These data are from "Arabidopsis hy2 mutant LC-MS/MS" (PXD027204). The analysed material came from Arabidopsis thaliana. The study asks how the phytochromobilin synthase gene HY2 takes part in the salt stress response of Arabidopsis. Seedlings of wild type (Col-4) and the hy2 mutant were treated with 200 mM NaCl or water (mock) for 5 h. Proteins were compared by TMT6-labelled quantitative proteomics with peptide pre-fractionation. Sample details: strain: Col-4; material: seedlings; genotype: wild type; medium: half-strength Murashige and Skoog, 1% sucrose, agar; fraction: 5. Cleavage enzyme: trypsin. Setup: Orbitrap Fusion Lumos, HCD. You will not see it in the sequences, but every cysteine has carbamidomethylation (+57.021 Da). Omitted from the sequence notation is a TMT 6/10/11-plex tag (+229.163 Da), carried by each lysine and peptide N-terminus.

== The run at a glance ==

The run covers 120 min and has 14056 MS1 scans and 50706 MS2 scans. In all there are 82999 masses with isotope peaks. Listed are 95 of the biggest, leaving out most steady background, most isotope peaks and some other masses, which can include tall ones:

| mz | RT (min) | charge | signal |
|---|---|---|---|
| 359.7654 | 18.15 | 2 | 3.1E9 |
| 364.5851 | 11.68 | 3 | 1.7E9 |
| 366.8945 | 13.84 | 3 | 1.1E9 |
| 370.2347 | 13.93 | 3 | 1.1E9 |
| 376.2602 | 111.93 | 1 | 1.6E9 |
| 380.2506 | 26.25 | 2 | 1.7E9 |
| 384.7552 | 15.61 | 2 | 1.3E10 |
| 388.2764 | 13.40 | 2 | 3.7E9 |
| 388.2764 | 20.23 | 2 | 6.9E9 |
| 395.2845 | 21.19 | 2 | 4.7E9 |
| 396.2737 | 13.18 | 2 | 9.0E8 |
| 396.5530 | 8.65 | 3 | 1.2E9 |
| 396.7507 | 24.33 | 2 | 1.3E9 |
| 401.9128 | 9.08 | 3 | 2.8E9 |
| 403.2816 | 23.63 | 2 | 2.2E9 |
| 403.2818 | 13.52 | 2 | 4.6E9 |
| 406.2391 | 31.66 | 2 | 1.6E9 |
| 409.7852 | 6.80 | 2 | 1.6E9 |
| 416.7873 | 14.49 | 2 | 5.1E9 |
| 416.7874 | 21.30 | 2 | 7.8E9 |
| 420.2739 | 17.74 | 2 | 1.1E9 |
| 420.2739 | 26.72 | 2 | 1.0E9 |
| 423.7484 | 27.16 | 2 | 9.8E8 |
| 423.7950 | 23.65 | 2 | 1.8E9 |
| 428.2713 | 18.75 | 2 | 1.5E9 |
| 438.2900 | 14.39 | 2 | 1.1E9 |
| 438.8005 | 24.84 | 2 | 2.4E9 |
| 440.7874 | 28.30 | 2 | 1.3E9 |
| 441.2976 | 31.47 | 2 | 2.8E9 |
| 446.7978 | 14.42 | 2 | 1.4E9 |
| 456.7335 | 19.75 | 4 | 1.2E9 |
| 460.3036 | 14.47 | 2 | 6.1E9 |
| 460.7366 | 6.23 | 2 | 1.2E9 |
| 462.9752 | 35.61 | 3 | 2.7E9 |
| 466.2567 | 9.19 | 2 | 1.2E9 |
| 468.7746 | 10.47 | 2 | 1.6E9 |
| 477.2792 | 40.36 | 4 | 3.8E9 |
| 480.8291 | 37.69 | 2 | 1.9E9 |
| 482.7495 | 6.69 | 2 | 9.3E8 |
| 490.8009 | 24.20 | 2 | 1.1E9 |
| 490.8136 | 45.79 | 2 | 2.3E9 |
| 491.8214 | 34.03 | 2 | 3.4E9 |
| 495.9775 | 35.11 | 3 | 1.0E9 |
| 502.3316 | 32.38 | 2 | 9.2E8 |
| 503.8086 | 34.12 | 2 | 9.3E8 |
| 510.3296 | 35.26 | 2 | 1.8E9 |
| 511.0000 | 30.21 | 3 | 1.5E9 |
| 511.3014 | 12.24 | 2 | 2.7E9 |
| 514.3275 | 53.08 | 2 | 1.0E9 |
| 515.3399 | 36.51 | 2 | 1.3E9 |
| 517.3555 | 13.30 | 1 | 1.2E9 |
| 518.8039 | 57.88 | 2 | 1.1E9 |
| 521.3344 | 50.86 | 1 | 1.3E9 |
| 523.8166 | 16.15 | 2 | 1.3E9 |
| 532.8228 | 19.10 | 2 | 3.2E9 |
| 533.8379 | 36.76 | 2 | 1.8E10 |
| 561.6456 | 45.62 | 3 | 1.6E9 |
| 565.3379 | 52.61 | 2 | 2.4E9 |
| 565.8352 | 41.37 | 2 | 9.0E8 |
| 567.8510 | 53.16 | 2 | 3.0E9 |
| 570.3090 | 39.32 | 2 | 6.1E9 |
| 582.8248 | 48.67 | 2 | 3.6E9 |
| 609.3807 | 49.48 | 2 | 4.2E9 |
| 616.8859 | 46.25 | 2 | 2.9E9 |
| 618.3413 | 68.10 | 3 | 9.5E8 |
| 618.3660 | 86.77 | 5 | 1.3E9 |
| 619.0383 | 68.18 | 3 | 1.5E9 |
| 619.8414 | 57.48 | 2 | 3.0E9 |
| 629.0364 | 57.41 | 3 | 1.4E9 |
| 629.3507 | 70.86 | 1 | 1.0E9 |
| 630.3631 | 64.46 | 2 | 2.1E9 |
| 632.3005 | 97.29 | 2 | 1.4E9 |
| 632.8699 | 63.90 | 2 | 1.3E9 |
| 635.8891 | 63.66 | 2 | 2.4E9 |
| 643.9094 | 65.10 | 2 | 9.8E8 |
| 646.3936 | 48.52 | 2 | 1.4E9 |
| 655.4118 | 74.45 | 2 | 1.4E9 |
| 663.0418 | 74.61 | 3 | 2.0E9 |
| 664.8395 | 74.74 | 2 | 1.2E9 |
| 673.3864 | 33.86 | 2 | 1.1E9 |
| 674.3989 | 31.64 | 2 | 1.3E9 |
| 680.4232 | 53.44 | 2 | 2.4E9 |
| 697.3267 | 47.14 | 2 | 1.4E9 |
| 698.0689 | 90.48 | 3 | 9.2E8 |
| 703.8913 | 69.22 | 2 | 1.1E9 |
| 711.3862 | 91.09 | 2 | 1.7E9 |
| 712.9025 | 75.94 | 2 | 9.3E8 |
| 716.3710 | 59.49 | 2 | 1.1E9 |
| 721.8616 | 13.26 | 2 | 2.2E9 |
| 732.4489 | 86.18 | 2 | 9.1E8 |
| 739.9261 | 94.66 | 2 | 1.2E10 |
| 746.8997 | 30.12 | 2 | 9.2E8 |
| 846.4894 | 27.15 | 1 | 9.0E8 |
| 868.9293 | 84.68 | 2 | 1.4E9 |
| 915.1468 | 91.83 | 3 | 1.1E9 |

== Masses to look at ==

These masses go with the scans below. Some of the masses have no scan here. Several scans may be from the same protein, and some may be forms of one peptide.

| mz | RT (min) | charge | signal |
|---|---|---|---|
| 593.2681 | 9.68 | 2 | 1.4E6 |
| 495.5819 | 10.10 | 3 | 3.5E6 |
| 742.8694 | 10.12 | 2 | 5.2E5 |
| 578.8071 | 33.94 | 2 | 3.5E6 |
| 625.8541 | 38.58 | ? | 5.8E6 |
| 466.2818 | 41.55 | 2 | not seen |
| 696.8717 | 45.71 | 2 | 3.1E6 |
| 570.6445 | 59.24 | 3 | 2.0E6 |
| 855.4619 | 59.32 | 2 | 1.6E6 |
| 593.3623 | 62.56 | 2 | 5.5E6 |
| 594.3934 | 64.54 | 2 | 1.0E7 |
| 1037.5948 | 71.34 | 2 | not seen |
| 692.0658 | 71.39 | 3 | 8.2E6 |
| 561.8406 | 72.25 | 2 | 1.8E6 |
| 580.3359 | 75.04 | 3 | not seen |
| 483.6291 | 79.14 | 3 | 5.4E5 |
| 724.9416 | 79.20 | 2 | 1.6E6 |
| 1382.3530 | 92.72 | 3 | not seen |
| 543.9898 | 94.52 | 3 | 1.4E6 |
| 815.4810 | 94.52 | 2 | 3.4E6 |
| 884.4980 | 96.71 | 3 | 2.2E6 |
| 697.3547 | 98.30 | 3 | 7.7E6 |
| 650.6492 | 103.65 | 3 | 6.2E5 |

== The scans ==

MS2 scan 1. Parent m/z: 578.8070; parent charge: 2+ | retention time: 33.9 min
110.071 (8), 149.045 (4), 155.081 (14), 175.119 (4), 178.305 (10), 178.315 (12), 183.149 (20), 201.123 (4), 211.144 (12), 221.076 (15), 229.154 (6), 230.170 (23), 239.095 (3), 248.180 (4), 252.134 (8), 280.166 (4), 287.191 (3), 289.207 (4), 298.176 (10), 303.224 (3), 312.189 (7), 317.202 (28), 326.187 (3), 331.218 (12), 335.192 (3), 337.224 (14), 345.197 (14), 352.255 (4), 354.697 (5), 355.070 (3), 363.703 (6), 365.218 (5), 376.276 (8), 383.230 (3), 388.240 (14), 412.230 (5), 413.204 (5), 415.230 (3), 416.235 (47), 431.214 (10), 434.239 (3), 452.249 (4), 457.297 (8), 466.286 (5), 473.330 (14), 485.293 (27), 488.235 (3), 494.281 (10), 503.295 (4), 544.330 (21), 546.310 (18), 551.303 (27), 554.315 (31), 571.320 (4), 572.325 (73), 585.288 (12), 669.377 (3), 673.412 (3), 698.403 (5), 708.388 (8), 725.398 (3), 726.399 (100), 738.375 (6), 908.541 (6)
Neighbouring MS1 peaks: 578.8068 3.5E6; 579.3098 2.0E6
What it could be:
1. SPASPGPLSD	high, 99%
Source protein: Probable inactive receptor kinase At5g16590 (At5g16590, Q9FMD7)
Labelled peaks: 726.40: b6, 572.33: b4, 554.32: b4-18, 317.20: b1, 485.29: b3, 230.17: whole tag, 544.33: a4, 183.15: int PL-28, 221.08: y2, 155.08: int PG, 585.29: y6, 211.14: int PL, 298.18: int PLS, 431.21: y4, 252.13: int PGP, 708.39: b6-18, 457.30: a3, 365.22: int PGPL, 698.40: a6, 413.20: y4-18, 201.12: int LS, 289.21: a1, 280.17: int PLS-18, 452.25: int PGPLS, 488.24: y5, 669.38: b5

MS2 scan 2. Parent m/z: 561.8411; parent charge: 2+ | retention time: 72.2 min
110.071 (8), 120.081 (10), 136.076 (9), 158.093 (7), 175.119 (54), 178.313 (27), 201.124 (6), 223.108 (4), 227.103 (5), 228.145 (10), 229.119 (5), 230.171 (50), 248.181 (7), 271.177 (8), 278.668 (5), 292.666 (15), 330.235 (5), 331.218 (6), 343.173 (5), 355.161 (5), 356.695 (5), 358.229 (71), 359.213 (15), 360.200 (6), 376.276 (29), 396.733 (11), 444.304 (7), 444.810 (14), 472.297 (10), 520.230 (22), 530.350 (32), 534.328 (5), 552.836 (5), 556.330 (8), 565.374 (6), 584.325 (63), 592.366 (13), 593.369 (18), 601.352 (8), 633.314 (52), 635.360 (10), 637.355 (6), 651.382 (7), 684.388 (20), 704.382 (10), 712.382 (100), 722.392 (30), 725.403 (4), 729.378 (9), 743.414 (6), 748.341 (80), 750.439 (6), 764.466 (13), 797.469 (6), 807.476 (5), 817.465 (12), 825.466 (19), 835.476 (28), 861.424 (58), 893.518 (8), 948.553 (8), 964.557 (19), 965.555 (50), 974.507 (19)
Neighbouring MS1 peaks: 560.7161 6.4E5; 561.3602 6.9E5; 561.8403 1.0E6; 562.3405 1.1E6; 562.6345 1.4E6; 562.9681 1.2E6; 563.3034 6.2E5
What it could be:
1. EIYSLIR	fairly high, 85%
2. ELYSILR	very low, 5%
3. ELYSLIR	very low, 5%
I/L variants: identical fragment masses.
Source protein: Protein Ycf2 (ycf2-A, P56786)
Labelled peaks, taking the likeliest candidate: 175.12: y1, 230.17: whole tag, 722.39: b4, 835.48: b5, 359.21: b1, 764.47: y6, 817.47: b5-18, 635.36: b3, 472.30: b2, 704.38: b4-18, 136.08: imm(Y), 948.55: b6, 271.18: y2-17, 158.09: y1-17, 444.30: a2, 651.38: y5, 331.22: a1, 552.84: prec-18^2+, 807.48: a5
Likely also present: GAPEQILDLCNAR/3 at m/z 562.63, with 358.23: b2, 360.20: y3, 520.23: y4, 584.33: b4, 633.31: y5, 712.38: b5, 748.34: y6, 825.47: b6, 861.42: y7, 974.51: y8

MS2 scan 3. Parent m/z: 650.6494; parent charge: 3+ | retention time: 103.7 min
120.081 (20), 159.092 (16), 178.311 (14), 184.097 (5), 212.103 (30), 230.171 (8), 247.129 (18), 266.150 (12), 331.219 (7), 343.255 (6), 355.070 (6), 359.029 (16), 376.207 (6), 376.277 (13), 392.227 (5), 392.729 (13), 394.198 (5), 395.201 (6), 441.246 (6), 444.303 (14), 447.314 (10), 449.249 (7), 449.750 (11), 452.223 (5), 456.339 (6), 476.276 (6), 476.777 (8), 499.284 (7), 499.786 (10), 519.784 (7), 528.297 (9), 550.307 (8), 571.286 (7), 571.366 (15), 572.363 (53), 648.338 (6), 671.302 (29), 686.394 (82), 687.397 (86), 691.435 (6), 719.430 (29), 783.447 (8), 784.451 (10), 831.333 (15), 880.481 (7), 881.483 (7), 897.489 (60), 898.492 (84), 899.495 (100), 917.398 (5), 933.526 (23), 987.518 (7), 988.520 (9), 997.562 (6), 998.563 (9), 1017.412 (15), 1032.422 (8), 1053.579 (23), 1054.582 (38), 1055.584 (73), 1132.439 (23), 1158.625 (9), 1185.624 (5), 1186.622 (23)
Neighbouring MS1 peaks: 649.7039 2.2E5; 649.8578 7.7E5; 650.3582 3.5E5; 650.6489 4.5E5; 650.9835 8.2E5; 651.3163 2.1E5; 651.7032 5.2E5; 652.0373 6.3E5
What it could be: unassigned

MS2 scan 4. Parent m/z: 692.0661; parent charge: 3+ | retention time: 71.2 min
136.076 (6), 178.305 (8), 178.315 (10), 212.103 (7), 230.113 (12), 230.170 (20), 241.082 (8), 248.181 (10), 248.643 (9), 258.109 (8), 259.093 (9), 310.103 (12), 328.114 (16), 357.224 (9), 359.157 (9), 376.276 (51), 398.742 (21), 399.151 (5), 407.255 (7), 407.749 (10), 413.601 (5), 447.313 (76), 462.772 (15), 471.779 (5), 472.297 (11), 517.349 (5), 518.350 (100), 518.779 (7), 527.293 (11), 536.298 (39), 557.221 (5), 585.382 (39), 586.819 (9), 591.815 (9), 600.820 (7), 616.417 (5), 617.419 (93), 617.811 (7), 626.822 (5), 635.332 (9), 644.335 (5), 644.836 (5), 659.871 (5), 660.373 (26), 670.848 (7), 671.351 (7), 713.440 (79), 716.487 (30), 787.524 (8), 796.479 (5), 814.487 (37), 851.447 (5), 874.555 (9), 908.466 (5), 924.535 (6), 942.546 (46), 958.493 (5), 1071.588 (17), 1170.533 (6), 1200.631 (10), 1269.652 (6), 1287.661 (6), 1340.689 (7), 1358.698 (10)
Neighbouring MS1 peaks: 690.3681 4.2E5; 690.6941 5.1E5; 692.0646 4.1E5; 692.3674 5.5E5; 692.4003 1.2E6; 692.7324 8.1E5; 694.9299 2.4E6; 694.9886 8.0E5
What it could be:
1. ELLQTQEESAVVAAK	high, 99%
Source protein: Transcription factor TCP14 (TCP14, Q93Z00)
Labelled peaks: 518.35: y3, 617.42: y4, 713.44: b4, 447.31: y2, 376.28: y1, 942.55: b6, 585.38: b3, 814.49: b5, 716.49: y5, 230.17: whole tag, 1071.59: b7, 230.11: int QT, 472.30: b2, 1200.63: b8, 1358.70: b10, 359.16: int TQE, 874.56: y7, 259.09: int EE, 787.52: y6, 241.08: int EE-18, 258.11: int QE, 1340.69: b10-18, 212.10: int QT-18, 924.54: b6-18, 1269.65: b9-18, 1287.66: b9, 796.48: b5-18

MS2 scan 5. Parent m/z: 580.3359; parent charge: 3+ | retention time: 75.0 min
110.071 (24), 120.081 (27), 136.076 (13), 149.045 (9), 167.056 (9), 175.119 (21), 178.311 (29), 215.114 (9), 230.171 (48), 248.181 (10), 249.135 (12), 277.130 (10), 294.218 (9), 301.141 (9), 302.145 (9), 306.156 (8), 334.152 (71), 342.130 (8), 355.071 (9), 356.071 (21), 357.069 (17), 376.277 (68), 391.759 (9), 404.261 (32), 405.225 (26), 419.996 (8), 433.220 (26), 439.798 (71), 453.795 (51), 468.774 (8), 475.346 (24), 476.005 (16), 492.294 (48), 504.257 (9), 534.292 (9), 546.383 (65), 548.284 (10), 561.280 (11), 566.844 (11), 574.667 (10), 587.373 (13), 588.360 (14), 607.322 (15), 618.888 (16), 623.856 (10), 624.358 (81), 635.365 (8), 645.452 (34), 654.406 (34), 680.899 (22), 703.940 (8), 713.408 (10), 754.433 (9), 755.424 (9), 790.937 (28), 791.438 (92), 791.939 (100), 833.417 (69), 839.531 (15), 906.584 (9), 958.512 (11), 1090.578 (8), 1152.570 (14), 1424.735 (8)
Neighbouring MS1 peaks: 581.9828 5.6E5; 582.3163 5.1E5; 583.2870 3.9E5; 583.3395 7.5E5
What it could be:
1. KYGVPEDLFGR	high, 99%
Source protein: Histidine--tRNA ligase, chloroplastic/mitochondrial (At3g46100, O82413)
Labelled peaks: 624.36: b7^2+, 833.42: y7, 453.80: b4^2+, 230.17: whole tag, 492.29: y4, 404.26: b3^2+, 120.08: imm(F), 680.90: b8^2+, 175.12: y1, 607.32: y5, 1152.57: y10, 136.08: imm(Y), 566.84: b6^2+, 215.11: y2-17, 294.22: b1^2+, 754.43: b9^2+, 906.58: b4, 342.13: int PED

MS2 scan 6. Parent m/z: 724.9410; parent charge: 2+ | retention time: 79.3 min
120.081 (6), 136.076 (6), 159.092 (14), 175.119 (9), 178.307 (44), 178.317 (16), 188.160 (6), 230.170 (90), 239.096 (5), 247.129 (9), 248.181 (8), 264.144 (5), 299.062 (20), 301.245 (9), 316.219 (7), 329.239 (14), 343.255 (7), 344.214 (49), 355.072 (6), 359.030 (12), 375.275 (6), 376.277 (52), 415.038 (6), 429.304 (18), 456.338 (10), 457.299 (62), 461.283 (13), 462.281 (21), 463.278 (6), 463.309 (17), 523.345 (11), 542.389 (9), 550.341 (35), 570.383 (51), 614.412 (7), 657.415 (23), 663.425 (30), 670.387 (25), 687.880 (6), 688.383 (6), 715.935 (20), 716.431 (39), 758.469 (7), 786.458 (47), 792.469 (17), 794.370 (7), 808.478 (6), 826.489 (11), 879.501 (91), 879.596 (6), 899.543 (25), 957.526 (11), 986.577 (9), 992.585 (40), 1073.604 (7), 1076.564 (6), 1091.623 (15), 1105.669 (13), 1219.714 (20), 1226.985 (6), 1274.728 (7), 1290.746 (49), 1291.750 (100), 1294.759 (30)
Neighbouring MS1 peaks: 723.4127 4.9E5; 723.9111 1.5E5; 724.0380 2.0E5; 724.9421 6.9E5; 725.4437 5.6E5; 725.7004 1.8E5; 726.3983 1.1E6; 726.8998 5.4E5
What it could be:
1. NLISEISSK	high, 99%
Source protein: Protein Ycf2 (ycf2-A, P56786)
Labelled peaks: 879.50: y6, 230.17: whole tag, 457.30: b2, 376.28: y1, 570.38: b3, 344.21: b1, 786.46: b5, 992.59: y7, 716.43: prec-17^2+, 550.34: y3, 663.43: y4, 899.54: b6, 657.42: b4, 715.94: prec-18^2+, 429.30: a2, 792.47: y5, 463.31: y2, 1105.67: y8, 986.58: b7, 542.39: a3, 316.22: a1, 1073.60: b8

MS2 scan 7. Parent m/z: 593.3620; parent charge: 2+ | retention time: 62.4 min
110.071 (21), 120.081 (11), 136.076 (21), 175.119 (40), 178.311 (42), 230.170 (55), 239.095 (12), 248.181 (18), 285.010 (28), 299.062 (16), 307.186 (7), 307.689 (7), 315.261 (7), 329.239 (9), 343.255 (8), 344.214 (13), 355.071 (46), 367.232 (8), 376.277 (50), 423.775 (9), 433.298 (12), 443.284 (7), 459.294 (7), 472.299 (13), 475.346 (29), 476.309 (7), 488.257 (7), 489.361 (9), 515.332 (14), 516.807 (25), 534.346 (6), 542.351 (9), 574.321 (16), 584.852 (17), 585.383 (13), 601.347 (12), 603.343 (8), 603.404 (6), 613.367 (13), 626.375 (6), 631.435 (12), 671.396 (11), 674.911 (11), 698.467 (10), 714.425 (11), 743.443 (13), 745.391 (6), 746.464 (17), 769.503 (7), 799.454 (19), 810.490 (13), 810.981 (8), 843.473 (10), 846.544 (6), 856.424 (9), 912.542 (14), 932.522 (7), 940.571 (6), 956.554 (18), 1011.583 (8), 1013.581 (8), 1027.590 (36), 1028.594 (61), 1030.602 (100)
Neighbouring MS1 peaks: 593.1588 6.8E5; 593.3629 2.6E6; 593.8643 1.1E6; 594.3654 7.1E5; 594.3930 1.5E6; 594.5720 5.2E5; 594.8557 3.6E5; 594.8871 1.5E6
What it could be:
1. LEILAGNAR	fairly high, 95%
Source protein: DUF21 domain-containing protein At1g55930, chloroplastic (CBSDUFCH2, Q84R21)
Labelled peaks: 230.17: whole tag, 175.12: y1, 584.85: prec-17^2+, 585.38: b3, 472.30: b2, 601.35: y6, 714.43: y7, 843.47: y8, 698.47: b4, 343.26: b1, 315.26: a1, 769.50: b5, 488.26: y5, 940.57: b7

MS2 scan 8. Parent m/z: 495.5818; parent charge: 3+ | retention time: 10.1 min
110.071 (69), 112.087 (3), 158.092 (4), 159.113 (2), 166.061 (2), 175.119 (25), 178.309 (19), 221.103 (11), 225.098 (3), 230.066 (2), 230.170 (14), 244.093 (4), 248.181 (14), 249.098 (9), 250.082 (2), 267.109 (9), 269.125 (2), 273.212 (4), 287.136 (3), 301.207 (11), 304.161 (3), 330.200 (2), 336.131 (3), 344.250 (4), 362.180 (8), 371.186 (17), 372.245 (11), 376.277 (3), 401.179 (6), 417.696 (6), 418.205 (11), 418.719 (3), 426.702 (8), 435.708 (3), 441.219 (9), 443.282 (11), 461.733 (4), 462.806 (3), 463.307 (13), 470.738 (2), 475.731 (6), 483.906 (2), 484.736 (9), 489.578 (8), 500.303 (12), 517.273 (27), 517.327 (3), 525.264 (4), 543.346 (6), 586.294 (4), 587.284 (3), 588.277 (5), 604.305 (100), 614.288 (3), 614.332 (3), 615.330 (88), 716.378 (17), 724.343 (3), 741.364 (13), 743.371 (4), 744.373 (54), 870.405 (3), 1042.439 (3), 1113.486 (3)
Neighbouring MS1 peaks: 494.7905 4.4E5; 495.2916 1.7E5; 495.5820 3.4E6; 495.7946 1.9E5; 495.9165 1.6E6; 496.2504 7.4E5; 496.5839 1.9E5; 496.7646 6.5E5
What it could be:
1. AAAGDEHSVNER	high, 99%
Source protein: E3 ubiquitin-protein ligase RHF2A (RHF2A, Q9ZT42)
Labelled peaks: 604.31: y5, 615.33: b5, 110.07: imm(H), 744.37: b6, 517.27: y4, 175.12: y1, 716.38: a6, 371.19: y6^2+, 230.17: whole tag, 741.36: y6, 500.30: b4, 372.25: b2, 443.28: b3, 418.21: y3, 301.21: b1, 484.74: b8^2+, 267.11: int EH, 441.22: b7^2+, 249.10: int EH-18, 426.70: y7-18^2+, 362.18: y6-18^2+, 489.58: prec-18^3+, 475.73: b8-18^2+, 401.18: y3-17, 273.21: a1, 525.26: b9-18^2+, 586.29: y5-18, 244.09: int NE, 344.25: a2, 158.09: y1-17, 304.16: y2, 435.71: y7^2+, 724.34: y6-17, 1113.49: y10, 225.10: int HS, 112.09: imm(R-17), 870.41: y7, 587.28: y5-17, 287.14: y2-17

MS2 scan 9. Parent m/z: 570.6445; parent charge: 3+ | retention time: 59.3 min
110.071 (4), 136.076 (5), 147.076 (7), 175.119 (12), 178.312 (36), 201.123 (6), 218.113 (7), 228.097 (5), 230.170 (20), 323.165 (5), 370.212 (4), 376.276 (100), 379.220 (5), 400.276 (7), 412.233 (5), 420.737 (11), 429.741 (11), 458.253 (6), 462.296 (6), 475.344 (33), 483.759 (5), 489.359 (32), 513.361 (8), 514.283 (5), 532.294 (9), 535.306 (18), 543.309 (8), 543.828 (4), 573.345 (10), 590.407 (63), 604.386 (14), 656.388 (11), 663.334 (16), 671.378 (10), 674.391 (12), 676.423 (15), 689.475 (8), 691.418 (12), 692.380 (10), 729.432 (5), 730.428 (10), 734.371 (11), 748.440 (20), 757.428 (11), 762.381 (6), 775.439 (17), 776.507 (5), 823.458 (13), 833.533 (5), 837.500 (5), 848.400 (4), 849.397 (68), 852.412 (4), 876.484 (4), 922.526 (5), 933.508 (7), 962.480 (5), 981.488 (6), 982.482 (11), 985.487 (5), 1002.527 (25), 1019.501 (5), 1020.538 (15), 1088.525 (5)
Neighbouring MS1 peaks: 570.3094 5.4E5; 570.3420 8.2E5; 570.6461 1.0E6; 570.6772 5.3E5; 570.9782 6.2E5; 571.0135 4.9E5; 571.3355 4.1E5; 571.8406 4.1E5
What it could be:
1. NTSMADLGSEVK	high, 99%
Source protein: E3 ubiquitin-protein ligase RHF2A (RHF2A, Q9ZT42)
Labelled peaks: 376.28: y1, 849.40: b6, 475.34: y2, 748.44: y5, 230.17: whole tag, 663.33: b4, 604.39: y3, 674.39: y4-17, 691.42: y4, 734.37: b5, 730.43: y5-18, 532.29: b3, 1088.53: b9-18, 962.48: b7, 1019.50: b8, 514.28: b3-18
Likely also present: ITETTTGSVTLK/3 at m/z 570.34, with 489.36: y2, 573.35: b3, 590.41: y3, 689.48: y4, 775.44: b5, 776.51: y5, 833.53: y6, 876.48: b6, 933.51: b7, 1020.54: b8

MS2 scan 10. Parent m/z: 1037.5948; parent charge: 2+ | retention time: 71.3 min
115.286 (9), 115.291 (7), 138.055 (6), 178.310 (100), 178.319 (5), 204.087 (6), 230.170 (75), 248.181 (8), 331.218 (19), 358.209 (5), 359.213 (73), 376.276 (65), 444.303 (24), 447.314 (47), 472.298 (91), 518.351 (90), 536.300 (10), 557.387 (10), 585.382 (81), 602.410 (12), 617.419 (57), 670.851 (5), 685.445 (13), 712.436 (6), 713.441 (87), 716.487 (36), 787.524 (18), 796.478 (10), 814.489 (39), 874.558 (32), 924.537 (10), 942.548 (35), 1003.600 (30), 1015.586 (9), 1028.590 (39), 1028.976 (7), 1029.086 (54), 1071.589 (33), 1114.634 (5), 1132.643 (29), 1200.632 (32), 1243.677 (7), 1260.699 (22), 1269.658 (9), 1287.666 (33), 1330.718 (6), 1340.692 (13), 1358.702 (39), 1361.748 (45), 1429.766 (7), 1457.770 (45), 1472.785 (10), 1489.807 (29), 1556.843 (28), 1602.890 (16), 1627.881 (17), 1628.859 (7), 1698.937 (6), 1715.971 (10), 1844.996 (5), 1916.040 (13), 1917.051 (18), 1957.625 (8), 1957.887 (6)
The same neutral mass as scan 4, in a different charge state and at about the same time. Recurring here: scan 4's b10, y1, y2, y3, y4, y5, y6 and y7.
What it could be:
1. ELLQTQEESAVVAAK	high, 99%
Source protein: Transcription factor TCP14 (TCP14, Q93Z00)
Labelled peaks: 472.30: b2, 518.35: y3, 713.44: b4, 585.38: b3, 230.17: whole tag, 359.21: b1, 376.28: y1, 617.42: y4, 1029.09: prec-17^2+, 447.31: y2, 1457.77: b11, 1361.75: y11, 1358.70: b10, 1028.59: prec-18^2+, 814.49: b5, 716.49: y5, 942.55: b6, 1287.67: b9, 1071.59: b7, 874.56: y7, 1200.63: b8, 1003.60: y8, 1132.64: y9, 1489.81: y12, 1556.84: b12, 444.30: a2, 1260.70: y10, 331.22: a1, 787.52: y6, 1627.88: b13, 1602.89: y13, 1340.69: b10-18, 685.45: a4, 924.54: b6-18, 1715.97: y14, 1472.79: y12-17, 557.39: a3, 796.48: b5-18, 1269.66: b9-18, 1243.68: y10-17, 1114.63: y9-18

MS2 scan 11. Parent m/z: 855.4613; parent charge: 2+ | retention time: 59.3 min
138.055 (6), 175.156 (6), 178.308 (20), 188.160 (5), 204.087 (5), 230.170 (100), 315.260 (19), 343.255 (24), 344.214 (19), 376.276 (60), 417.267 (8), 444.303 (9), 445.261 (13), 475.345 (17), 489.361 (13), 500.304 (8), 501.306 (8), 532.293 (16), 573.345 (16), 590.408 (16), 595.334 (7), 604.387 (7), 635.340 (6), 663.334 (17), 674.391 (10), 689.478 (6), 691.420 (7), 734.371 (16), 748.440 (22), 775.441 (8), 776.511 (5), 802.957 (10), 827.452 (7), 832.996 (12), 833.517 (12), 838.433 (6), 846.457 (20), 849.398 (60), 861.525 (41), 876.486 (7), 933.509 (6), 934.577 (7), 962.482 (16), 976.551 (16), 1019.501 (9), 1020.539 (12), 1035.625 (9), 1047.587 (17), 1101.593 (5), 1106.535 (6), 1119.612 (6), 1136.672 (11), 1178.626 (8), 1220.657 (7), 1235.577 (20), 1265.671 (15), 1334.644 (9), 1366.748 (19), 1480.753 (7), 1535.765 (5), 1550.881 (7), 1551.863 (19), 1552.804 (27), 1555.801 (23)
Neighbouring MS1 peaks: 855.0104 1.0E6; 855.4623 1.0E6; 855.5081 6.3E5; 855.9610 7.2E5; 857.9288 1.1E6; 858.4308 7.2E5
The same neutral mass as scan 9, at another charge and at about the same time. The peaks in common include that scan's b6, b7, b8, y1, y2, y3, y4 and y5.
What it could be:
1. NTSMADLGSEVK	high, 99%
Source protein: E3 ubiquitin-protein ligase RHF2A (RHF2A, Q9ZT42)
Labelled peaks: 230.17: whole tag, 376.28: y1, 849.40: b6, 861.53: y6, 748.44: y5, 1235.58: b10, 846.46: prec-18^2+, 344.21: b1, 475.35: y2, 1047.59: y8, 663.33: b4, 962.48: b7, 976.55: y7, 532.29: b3, 734.37: b5, 1265.67: y10, 445.26: b2, 674.39: y4-17, 1334.64: b11, 1019.50: b8, 1178.63: y9, 417.27: a2, 604.39: y3, 691.42: y4, 635.34: a4, 1106.54: b9
Likely also present: ITETTTGSVTLK/2 at m/z 855.01, with 444.30: b2, 489.36: y2, 573.35: b3, 590.41: y3, 689.48: y4, 775.44: b5, 776.51: y5, 876.49: b6, 933.51: b7, 934.58: y7, 1020.54: b8, 1035.63: y8, 1119.61: b9, 1136.67: y9, 1220.66: b10

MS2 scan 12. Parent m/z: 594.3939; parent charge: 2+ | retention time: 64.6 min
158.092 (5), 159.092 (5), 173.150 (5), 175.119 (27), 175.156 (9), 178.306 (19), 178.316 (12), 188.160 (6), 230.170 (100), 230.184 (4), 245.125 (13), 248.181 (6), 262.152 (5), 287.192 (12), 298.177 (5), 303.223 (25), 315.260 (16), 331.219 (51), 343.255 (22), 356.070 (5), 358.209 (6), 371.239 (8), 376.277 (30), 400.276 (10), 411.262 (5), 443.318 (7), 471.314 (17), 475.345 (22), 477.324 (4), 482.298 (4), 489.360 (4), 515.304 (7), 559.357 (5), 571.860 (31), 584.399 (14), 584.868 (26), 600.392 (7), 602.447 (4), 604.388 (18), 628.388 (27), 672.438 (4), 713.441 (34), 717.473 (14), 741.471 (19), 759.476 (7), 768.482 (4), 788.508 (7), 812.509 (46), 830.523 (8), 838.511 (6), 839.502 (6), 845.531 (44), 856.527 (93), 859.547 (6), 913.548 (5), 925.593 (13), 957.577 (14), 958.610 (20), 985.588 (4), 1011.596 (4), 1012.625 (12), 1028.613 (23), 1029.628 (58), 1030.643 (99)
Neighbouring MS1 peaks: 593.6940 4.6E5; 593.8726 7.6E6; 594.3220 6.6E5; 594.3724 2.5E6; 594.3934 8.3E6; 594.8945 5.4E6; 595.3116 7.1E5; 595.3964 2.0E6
What it could be:
1. LGALEVK	high, 99%
Source protein: Peroxisomal and mitochondrial division factor 2 (PMD2, Q9SHJ6)
Labelled peaks: 230.17: whole tag, 812.51: b6, 845.53: y6, 713.44: b5, 376.28: y1, 343.26: b1, 475.35: y2, 604.39: y3, 471.31: b3, 315.26: a1, 717.47: y4, 584.40: b4, 400.28: b2, 443.32: a3, 788.51: y5
Likely also present: TPSILALSR/2 at m/z 593.87, with 175.12: y1, 262.15: y2, 515.30: b3, 559.36: y5, 628.39: b4, 672.44: y6, 741.47: b5, 759.48: y7, 856.53: y8, 925.59: b7, 1012.63: b8

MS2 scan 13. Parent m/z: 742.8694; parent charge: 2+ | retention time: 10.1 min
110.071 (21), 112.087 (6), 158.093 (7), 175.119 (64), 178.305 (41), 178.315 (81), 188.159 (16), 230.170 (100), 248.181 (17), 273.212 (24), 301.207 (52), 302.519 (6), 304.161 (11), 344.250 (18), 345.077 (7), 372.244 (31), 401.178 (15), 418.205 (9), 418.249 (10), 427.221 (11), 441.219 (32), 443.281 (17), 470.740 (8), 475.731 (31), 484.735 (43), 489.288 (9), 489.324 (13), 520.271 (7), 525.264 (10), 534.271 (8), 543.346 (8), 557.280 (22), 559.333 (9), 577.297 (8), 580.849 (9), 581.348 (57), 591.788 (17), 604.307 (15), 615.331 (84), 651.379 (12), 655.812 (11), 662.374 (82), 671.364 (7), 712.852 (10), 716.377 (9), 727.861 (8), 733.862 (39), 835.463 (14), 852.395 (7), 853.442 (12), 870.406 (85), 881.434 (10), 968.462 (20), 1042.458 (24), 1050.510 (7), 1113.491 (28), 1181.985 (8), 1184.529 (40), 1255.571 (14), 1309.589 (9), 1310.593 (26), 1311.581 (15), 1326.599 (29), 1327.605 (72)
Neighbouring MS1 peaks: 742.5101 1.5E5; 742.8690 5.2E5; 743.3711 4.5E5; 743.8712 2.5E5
Same neutral mass as scan 8, in a different charge state and at about the same time. Recurring here: that scan's b7^2+, b8^2+, y1, y2, y3, y5, y7 and y10.
What it could be:
1. AAAGDEHSVNER	high, 99%
Source protein: E3 ubiquitin-protein ligase RHF2A (RHF2A, Q9ZT42)
Labelled peaks: 230.17: whole tag, 870.41: y7, 615.33: b5, 175.12: y1, 301.21: b1, 484.74: b8^2+, 1184.53: y11, 733.86: prec-18^2+, 441.22: b7^2+, 475.73: b8-18^2+, 372.24: b2, 1113.49: y10, 1042.46: y9, 273.21: a1, 110.07: imm(H), 968.46: b8, 344.25: a2, 443.28: b3, 604.31: y5, 401.18: y3-17, 655.81: b11^2+, 304.16: y2, 881.43: b7, 525.26: b9-18^2+, 418.21: y3, 534.27: b9^2+, 852.40: y7-18, 158.09: y1-17, 112.09: imm(R-17)

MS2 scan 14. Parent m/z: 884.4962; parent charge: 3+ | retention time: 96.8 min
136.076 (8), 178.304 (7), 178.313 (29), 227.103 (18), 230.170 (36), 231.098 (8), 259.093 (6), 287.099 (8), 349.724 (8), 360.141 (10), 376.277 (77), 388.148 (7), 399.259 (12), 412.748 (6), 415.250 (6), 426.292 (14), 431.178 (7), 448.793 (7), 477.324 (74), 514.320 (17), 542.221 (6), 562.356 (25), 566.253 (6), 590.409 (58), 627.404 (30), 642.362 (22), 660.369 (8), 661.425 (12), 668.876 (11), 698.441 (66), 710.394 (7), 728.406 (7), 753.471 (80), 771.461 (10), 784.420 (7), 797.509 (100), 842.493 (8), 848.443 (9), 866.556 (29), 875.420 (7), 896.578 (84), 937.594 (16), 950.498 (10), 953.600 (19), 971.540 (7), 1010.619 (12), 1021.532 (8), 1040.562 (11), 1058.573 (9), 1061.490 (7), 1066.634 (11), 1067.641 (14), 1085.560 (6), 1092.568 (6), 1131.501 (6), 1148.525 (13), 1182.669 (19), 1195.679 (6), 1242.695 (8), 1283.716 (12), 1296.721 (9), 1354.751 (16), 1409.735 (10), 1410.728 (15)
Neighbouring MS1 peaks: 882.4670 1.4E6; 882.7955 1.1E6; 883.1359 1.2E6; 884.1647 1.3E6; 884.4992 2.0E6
What it could be: no reliable match
Several fragments fit a peptide of similar m/z: GQVLAVVGGGDTATEEALYLTK/3 at m/z 884.17, with 376.28: y1, 415.25: b2, 477.32: y2, 514.32: b3, 590.41: y3, 627.40: b4, 698.44: b5, 753.47: y4, 797.51: b6, 866.56: y5, 896.58: b7, 937.59: y6, 953.60: b8, 1010.62: b9, 1066.63: y7, 1067.64: b10, 1182.67: b11, 1195.68: y8, 1283.72: b12, 1296.72: y9, 1354.75: b13

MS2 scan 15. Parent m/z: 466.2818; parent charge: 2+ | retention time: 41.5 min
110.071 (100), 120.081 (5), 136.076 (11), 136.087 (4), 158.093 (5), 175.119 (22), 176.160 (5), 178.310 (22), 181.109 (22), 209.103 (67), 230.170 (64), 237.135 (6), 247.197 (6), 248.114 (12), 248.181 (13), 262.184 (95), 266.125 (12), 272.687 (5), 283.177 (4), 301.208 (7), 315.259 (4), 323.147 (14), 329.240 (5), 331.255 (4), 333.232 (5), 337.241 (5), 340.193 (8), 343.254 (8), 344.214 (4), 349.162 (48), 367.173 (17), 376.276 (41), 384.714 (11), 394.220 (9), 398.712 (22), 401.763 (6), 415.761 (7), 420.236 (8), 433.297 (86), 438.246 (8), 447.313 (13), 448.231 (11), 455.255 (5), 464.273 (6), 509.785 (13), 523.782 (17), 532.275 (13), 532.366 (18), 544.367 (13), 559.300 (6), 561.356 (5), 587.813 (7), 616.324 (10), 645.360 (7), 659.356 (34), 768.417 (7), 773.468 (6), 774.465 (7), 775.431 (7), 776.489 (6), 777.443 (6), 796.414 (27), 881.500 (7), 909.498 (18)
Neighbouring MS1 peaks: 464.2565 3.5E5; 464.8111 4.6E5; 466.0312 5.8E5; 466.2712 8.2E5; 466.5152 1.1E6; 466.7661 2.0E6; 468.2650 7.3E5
What it could be: no peptide assigned

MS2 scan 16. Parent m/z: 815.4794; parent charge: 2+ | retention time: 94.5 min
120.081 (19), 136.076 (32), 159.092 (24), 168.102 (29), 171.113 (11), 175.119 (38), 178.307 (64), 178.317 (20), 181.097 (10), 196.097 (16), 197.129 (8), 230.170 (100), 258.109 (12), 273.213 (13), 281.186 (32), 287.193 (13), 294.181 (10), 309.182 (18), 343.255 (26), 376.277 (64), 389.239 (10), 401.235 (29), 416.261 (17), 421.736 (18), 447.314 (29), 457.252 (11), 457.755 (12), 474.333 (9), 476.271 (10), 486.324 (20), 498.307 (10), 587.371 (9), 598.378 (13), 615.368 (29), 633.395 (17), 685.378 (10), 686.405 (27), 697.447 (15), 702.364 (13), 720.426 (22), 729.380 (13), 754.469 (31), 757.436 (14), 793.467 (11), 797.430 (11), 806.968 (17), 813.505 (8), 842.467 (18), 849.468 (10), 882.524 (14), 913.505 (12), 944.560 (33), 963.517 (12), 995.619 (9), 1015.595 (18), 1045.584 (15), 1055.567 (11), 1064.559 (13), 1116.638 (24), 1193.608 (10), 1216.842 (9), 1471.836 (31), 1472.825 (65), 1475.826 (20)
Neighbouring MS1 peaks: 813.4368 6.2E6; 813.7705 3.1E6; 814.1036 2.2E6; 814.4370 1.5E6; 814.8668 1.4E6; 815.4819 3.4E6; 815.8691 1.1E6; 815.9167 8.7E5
What it could be:
1. GNLTAPVIFALER	high, 99%
Source protein: Solanesyl diphosphate synthase 1, chloroplastic (SPS1, Q8S948)
Labelled peaks: 230.17: whole tag, 175.12: y1, 944.56: y8, 615.37: b4, 401.24: b2, 686.41: b5, 1116.64: y10, 486.32: a3, 120.08: imm(F), 1015.60: y9, 806.97: prec-17^2+, 882.52: b7, 287.19: b1, 587.37: a4, 995.62: b8

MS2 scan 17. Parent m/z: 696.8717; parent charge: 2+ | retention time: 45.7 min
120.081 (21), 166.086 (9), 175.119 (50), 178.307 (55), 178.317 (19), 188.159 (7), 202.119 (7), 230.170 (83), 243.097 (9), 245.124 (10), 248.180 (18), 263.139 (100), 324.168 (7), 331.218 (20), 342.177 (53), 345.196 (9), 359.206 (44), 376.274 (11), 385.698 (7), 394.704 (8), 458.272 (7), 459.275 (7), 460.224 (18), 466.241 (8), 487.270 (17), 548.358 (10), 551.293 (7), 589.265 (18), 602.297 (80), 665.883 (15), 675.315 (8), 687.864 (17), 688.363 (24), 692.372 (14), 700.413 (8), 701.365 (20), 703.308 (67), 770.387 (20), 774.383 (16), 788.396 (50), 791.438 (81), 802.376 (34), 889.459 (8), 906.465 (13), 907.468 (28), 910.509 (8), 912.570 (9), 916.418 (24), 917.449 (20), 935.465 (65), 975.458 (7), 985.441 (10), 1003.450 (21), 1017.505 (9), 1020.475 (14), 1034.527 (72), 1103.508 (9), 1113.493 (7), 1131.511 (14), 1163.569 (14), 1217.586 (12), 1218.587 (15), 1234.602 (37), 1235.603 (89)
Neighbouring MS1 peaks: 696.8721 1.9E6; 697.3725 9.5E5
What it could be:
1. EQDVSFVPSR	high, 99%
Source protein: Protein Ycf2 (ycf2-A, P56786)
Labelled peaks: 230.17: whole tag, 791.44: y7, 602.30: b3, 1034.53: b7, 935.47: b6, 342.18: y3-17, 788.40: b5, 175.12: y1, 907.47: a6, 688.36: prec-18^2+ iso1, 120.08: imm(F), 770.39: b5-18, 917.45: b6-18, 701.37: b4, 331.22: a1, 687.86: prec-18^2+, 487.27: b2, 692.37: y6, 906.47: y8, 245.12: y2-17, 1017.51: b7-17, 459.28: a2, 458.27: y4

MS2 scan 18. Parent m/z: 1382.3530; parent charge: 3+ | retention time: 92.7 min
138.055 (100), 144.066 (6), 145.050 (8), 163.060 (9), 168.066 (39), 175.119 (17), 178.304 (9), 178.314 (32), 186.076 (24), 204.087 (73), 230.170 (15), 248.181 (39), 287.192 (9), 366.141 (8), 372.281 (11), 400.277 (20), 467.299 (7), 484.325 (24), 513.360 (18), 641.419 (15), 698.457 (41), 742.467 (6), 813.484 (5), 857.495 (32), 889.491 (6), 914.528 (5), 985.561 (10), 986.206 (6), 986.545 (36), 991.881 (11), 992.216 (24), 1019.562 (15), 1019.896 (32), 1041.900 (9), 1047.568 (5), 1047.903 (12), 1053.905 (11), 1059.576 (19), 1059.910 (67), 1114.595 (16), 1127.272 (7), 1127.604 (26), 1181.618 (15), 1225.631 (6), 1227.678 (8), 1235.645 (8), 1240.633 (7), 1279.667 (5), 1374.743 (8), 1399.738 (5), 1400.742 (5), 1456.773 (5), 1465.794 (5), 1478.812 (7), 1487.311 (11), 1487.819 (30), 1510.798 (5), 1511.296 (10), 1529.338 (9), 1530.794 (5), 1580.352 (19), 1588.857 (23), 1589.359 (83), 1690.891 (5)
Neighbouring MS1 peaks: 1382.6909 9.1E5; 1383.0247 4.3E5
What it could be: no reliable match

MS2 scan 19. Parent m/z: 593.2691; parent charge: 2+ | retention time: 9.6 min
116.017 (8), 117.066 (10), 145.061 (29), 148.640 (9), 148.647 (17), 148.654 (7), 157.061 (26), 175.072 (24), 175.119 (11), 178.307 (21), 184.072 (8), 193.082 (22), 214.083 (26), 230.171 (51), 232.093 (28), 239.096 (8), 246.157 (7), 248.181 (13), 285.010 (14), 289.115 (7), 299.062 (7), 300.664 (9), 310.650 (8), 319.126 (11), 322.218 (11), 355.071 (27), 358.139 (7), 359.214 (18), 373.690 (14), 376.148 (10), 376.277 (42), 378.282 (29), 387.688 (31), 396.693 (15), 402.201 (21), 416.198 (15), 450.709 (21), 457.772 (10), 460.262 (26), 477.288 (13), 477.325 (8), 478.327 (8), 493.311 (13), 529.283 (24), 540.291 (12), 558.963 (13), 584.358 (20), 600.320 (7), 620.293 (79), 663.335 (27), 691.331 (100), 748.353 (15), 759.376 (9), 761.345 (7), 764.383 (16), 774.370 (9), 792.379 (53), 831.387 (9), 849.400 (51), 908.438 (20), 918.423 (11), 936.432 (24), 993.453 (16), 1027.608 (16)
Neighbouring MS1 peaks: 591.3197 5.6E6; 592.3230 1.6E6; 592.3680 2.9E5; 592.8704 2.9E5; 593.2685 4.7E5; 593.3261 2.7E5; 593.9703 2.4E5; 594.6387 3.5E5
What it could be:
1. ETCATGSGSS	high, 98%
Source protein: E3 ubiquitin-protein ligase RHF2A (RHF2A, Q9ZT42)
Labelled peaks: 691.33: b4, 620.29: b3, 792.38: b5, 849.40: b6, 230.17: whole tag, 232.09: y3-18, 663.34: a4, 460.26: b2, 175.07: y2-18, 936.43: b7, 193.08: y2, 908.44: a7, 359.21: b1, 764.38: a5, 993.45: b8, 319.13: y4-18, 918.42: b7-18, 376.15: y5-18, 774.37: b5-18, 831.39: b6-18, 289.12: int GSGS

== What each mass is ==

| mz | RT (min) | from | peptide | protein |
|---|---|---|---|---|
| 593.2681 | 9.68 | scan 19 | ETCATGSGSS | RHF2A |
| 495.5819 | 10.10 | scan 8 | AAAGDEHSVNER | RHF2A |
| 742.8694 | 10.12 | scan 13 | AAAGDEHSVNER | RHF2A |
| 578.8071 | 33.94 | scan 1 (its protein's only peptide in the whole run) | SPASPGPLSD | At5g16590 (rests on one peptide) |
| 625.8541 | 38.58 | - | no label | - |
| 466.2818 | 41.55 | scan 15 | no label | - |
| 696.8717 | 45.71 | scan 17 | EQDVSFVPSR | ycf2-A |
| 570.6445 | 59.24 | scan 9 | NTSMADLGSEVK | RHF2A |
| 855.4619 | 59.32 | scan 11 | NTSMADLGSEVK | RHF2A |
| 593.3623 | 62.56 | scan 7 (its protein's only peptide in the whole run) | LEILAGNAR | CBSDUFCH2 (rests on one peptide) |
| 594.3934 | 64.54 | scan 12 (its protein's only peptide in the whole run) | LGALEVK | PMD2 (rests on one peptide) |
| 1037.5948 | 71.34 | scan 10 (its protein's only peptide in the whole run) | ELLQTQEESAVVAAK | TCP14 (rests on one peptide) |
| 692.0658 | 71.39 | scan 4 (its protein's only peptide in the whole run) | ELLQTQEESAVVAAK | TCP14 (rests on one peptide) |
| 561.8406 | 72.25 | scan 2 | EIYSLIR | ycf2-A |
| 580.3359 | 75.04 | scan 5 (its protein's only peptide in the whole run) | KYGVPEDLFGR | At3g46100 (rests on one peptide) |
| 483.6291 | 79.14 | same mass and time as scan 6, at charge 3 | NLISEISSK | ycf2-A |
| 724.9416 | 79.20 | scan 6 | NLISEISSK | ycf2-A |
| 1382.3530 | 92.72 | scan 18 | no label | - |
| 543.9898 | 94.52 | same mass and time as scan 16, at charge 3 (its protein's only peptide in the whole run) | GNLTAPVIFALER | SPS1 (rests on one peptide) |
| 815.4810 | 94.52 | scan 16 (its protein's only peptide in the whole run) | GNLTAPVIFALER | SPS1 (rests on one peptide) |
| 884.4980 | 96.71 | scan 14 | no label | - |
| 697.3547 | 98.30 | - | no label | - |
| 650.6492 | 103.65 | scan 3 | no label | - |

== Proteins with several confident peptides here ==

- Scans 2, 6 and 17: 3 peptides of Protein Ycf2 (ycf2-A, P56786). These scans cover residues 524-533, 1309-1317 and 1496-1502 of its 2294 residues.
- Scans 8, 9, 11, 13 and 19: 3 peptides of E3 ubiquitin-protein ligase RHF2A (RHF2A, Q9ZT42). These scans cover residues 292-303, 351-362 and 366-375 of its 375 residues.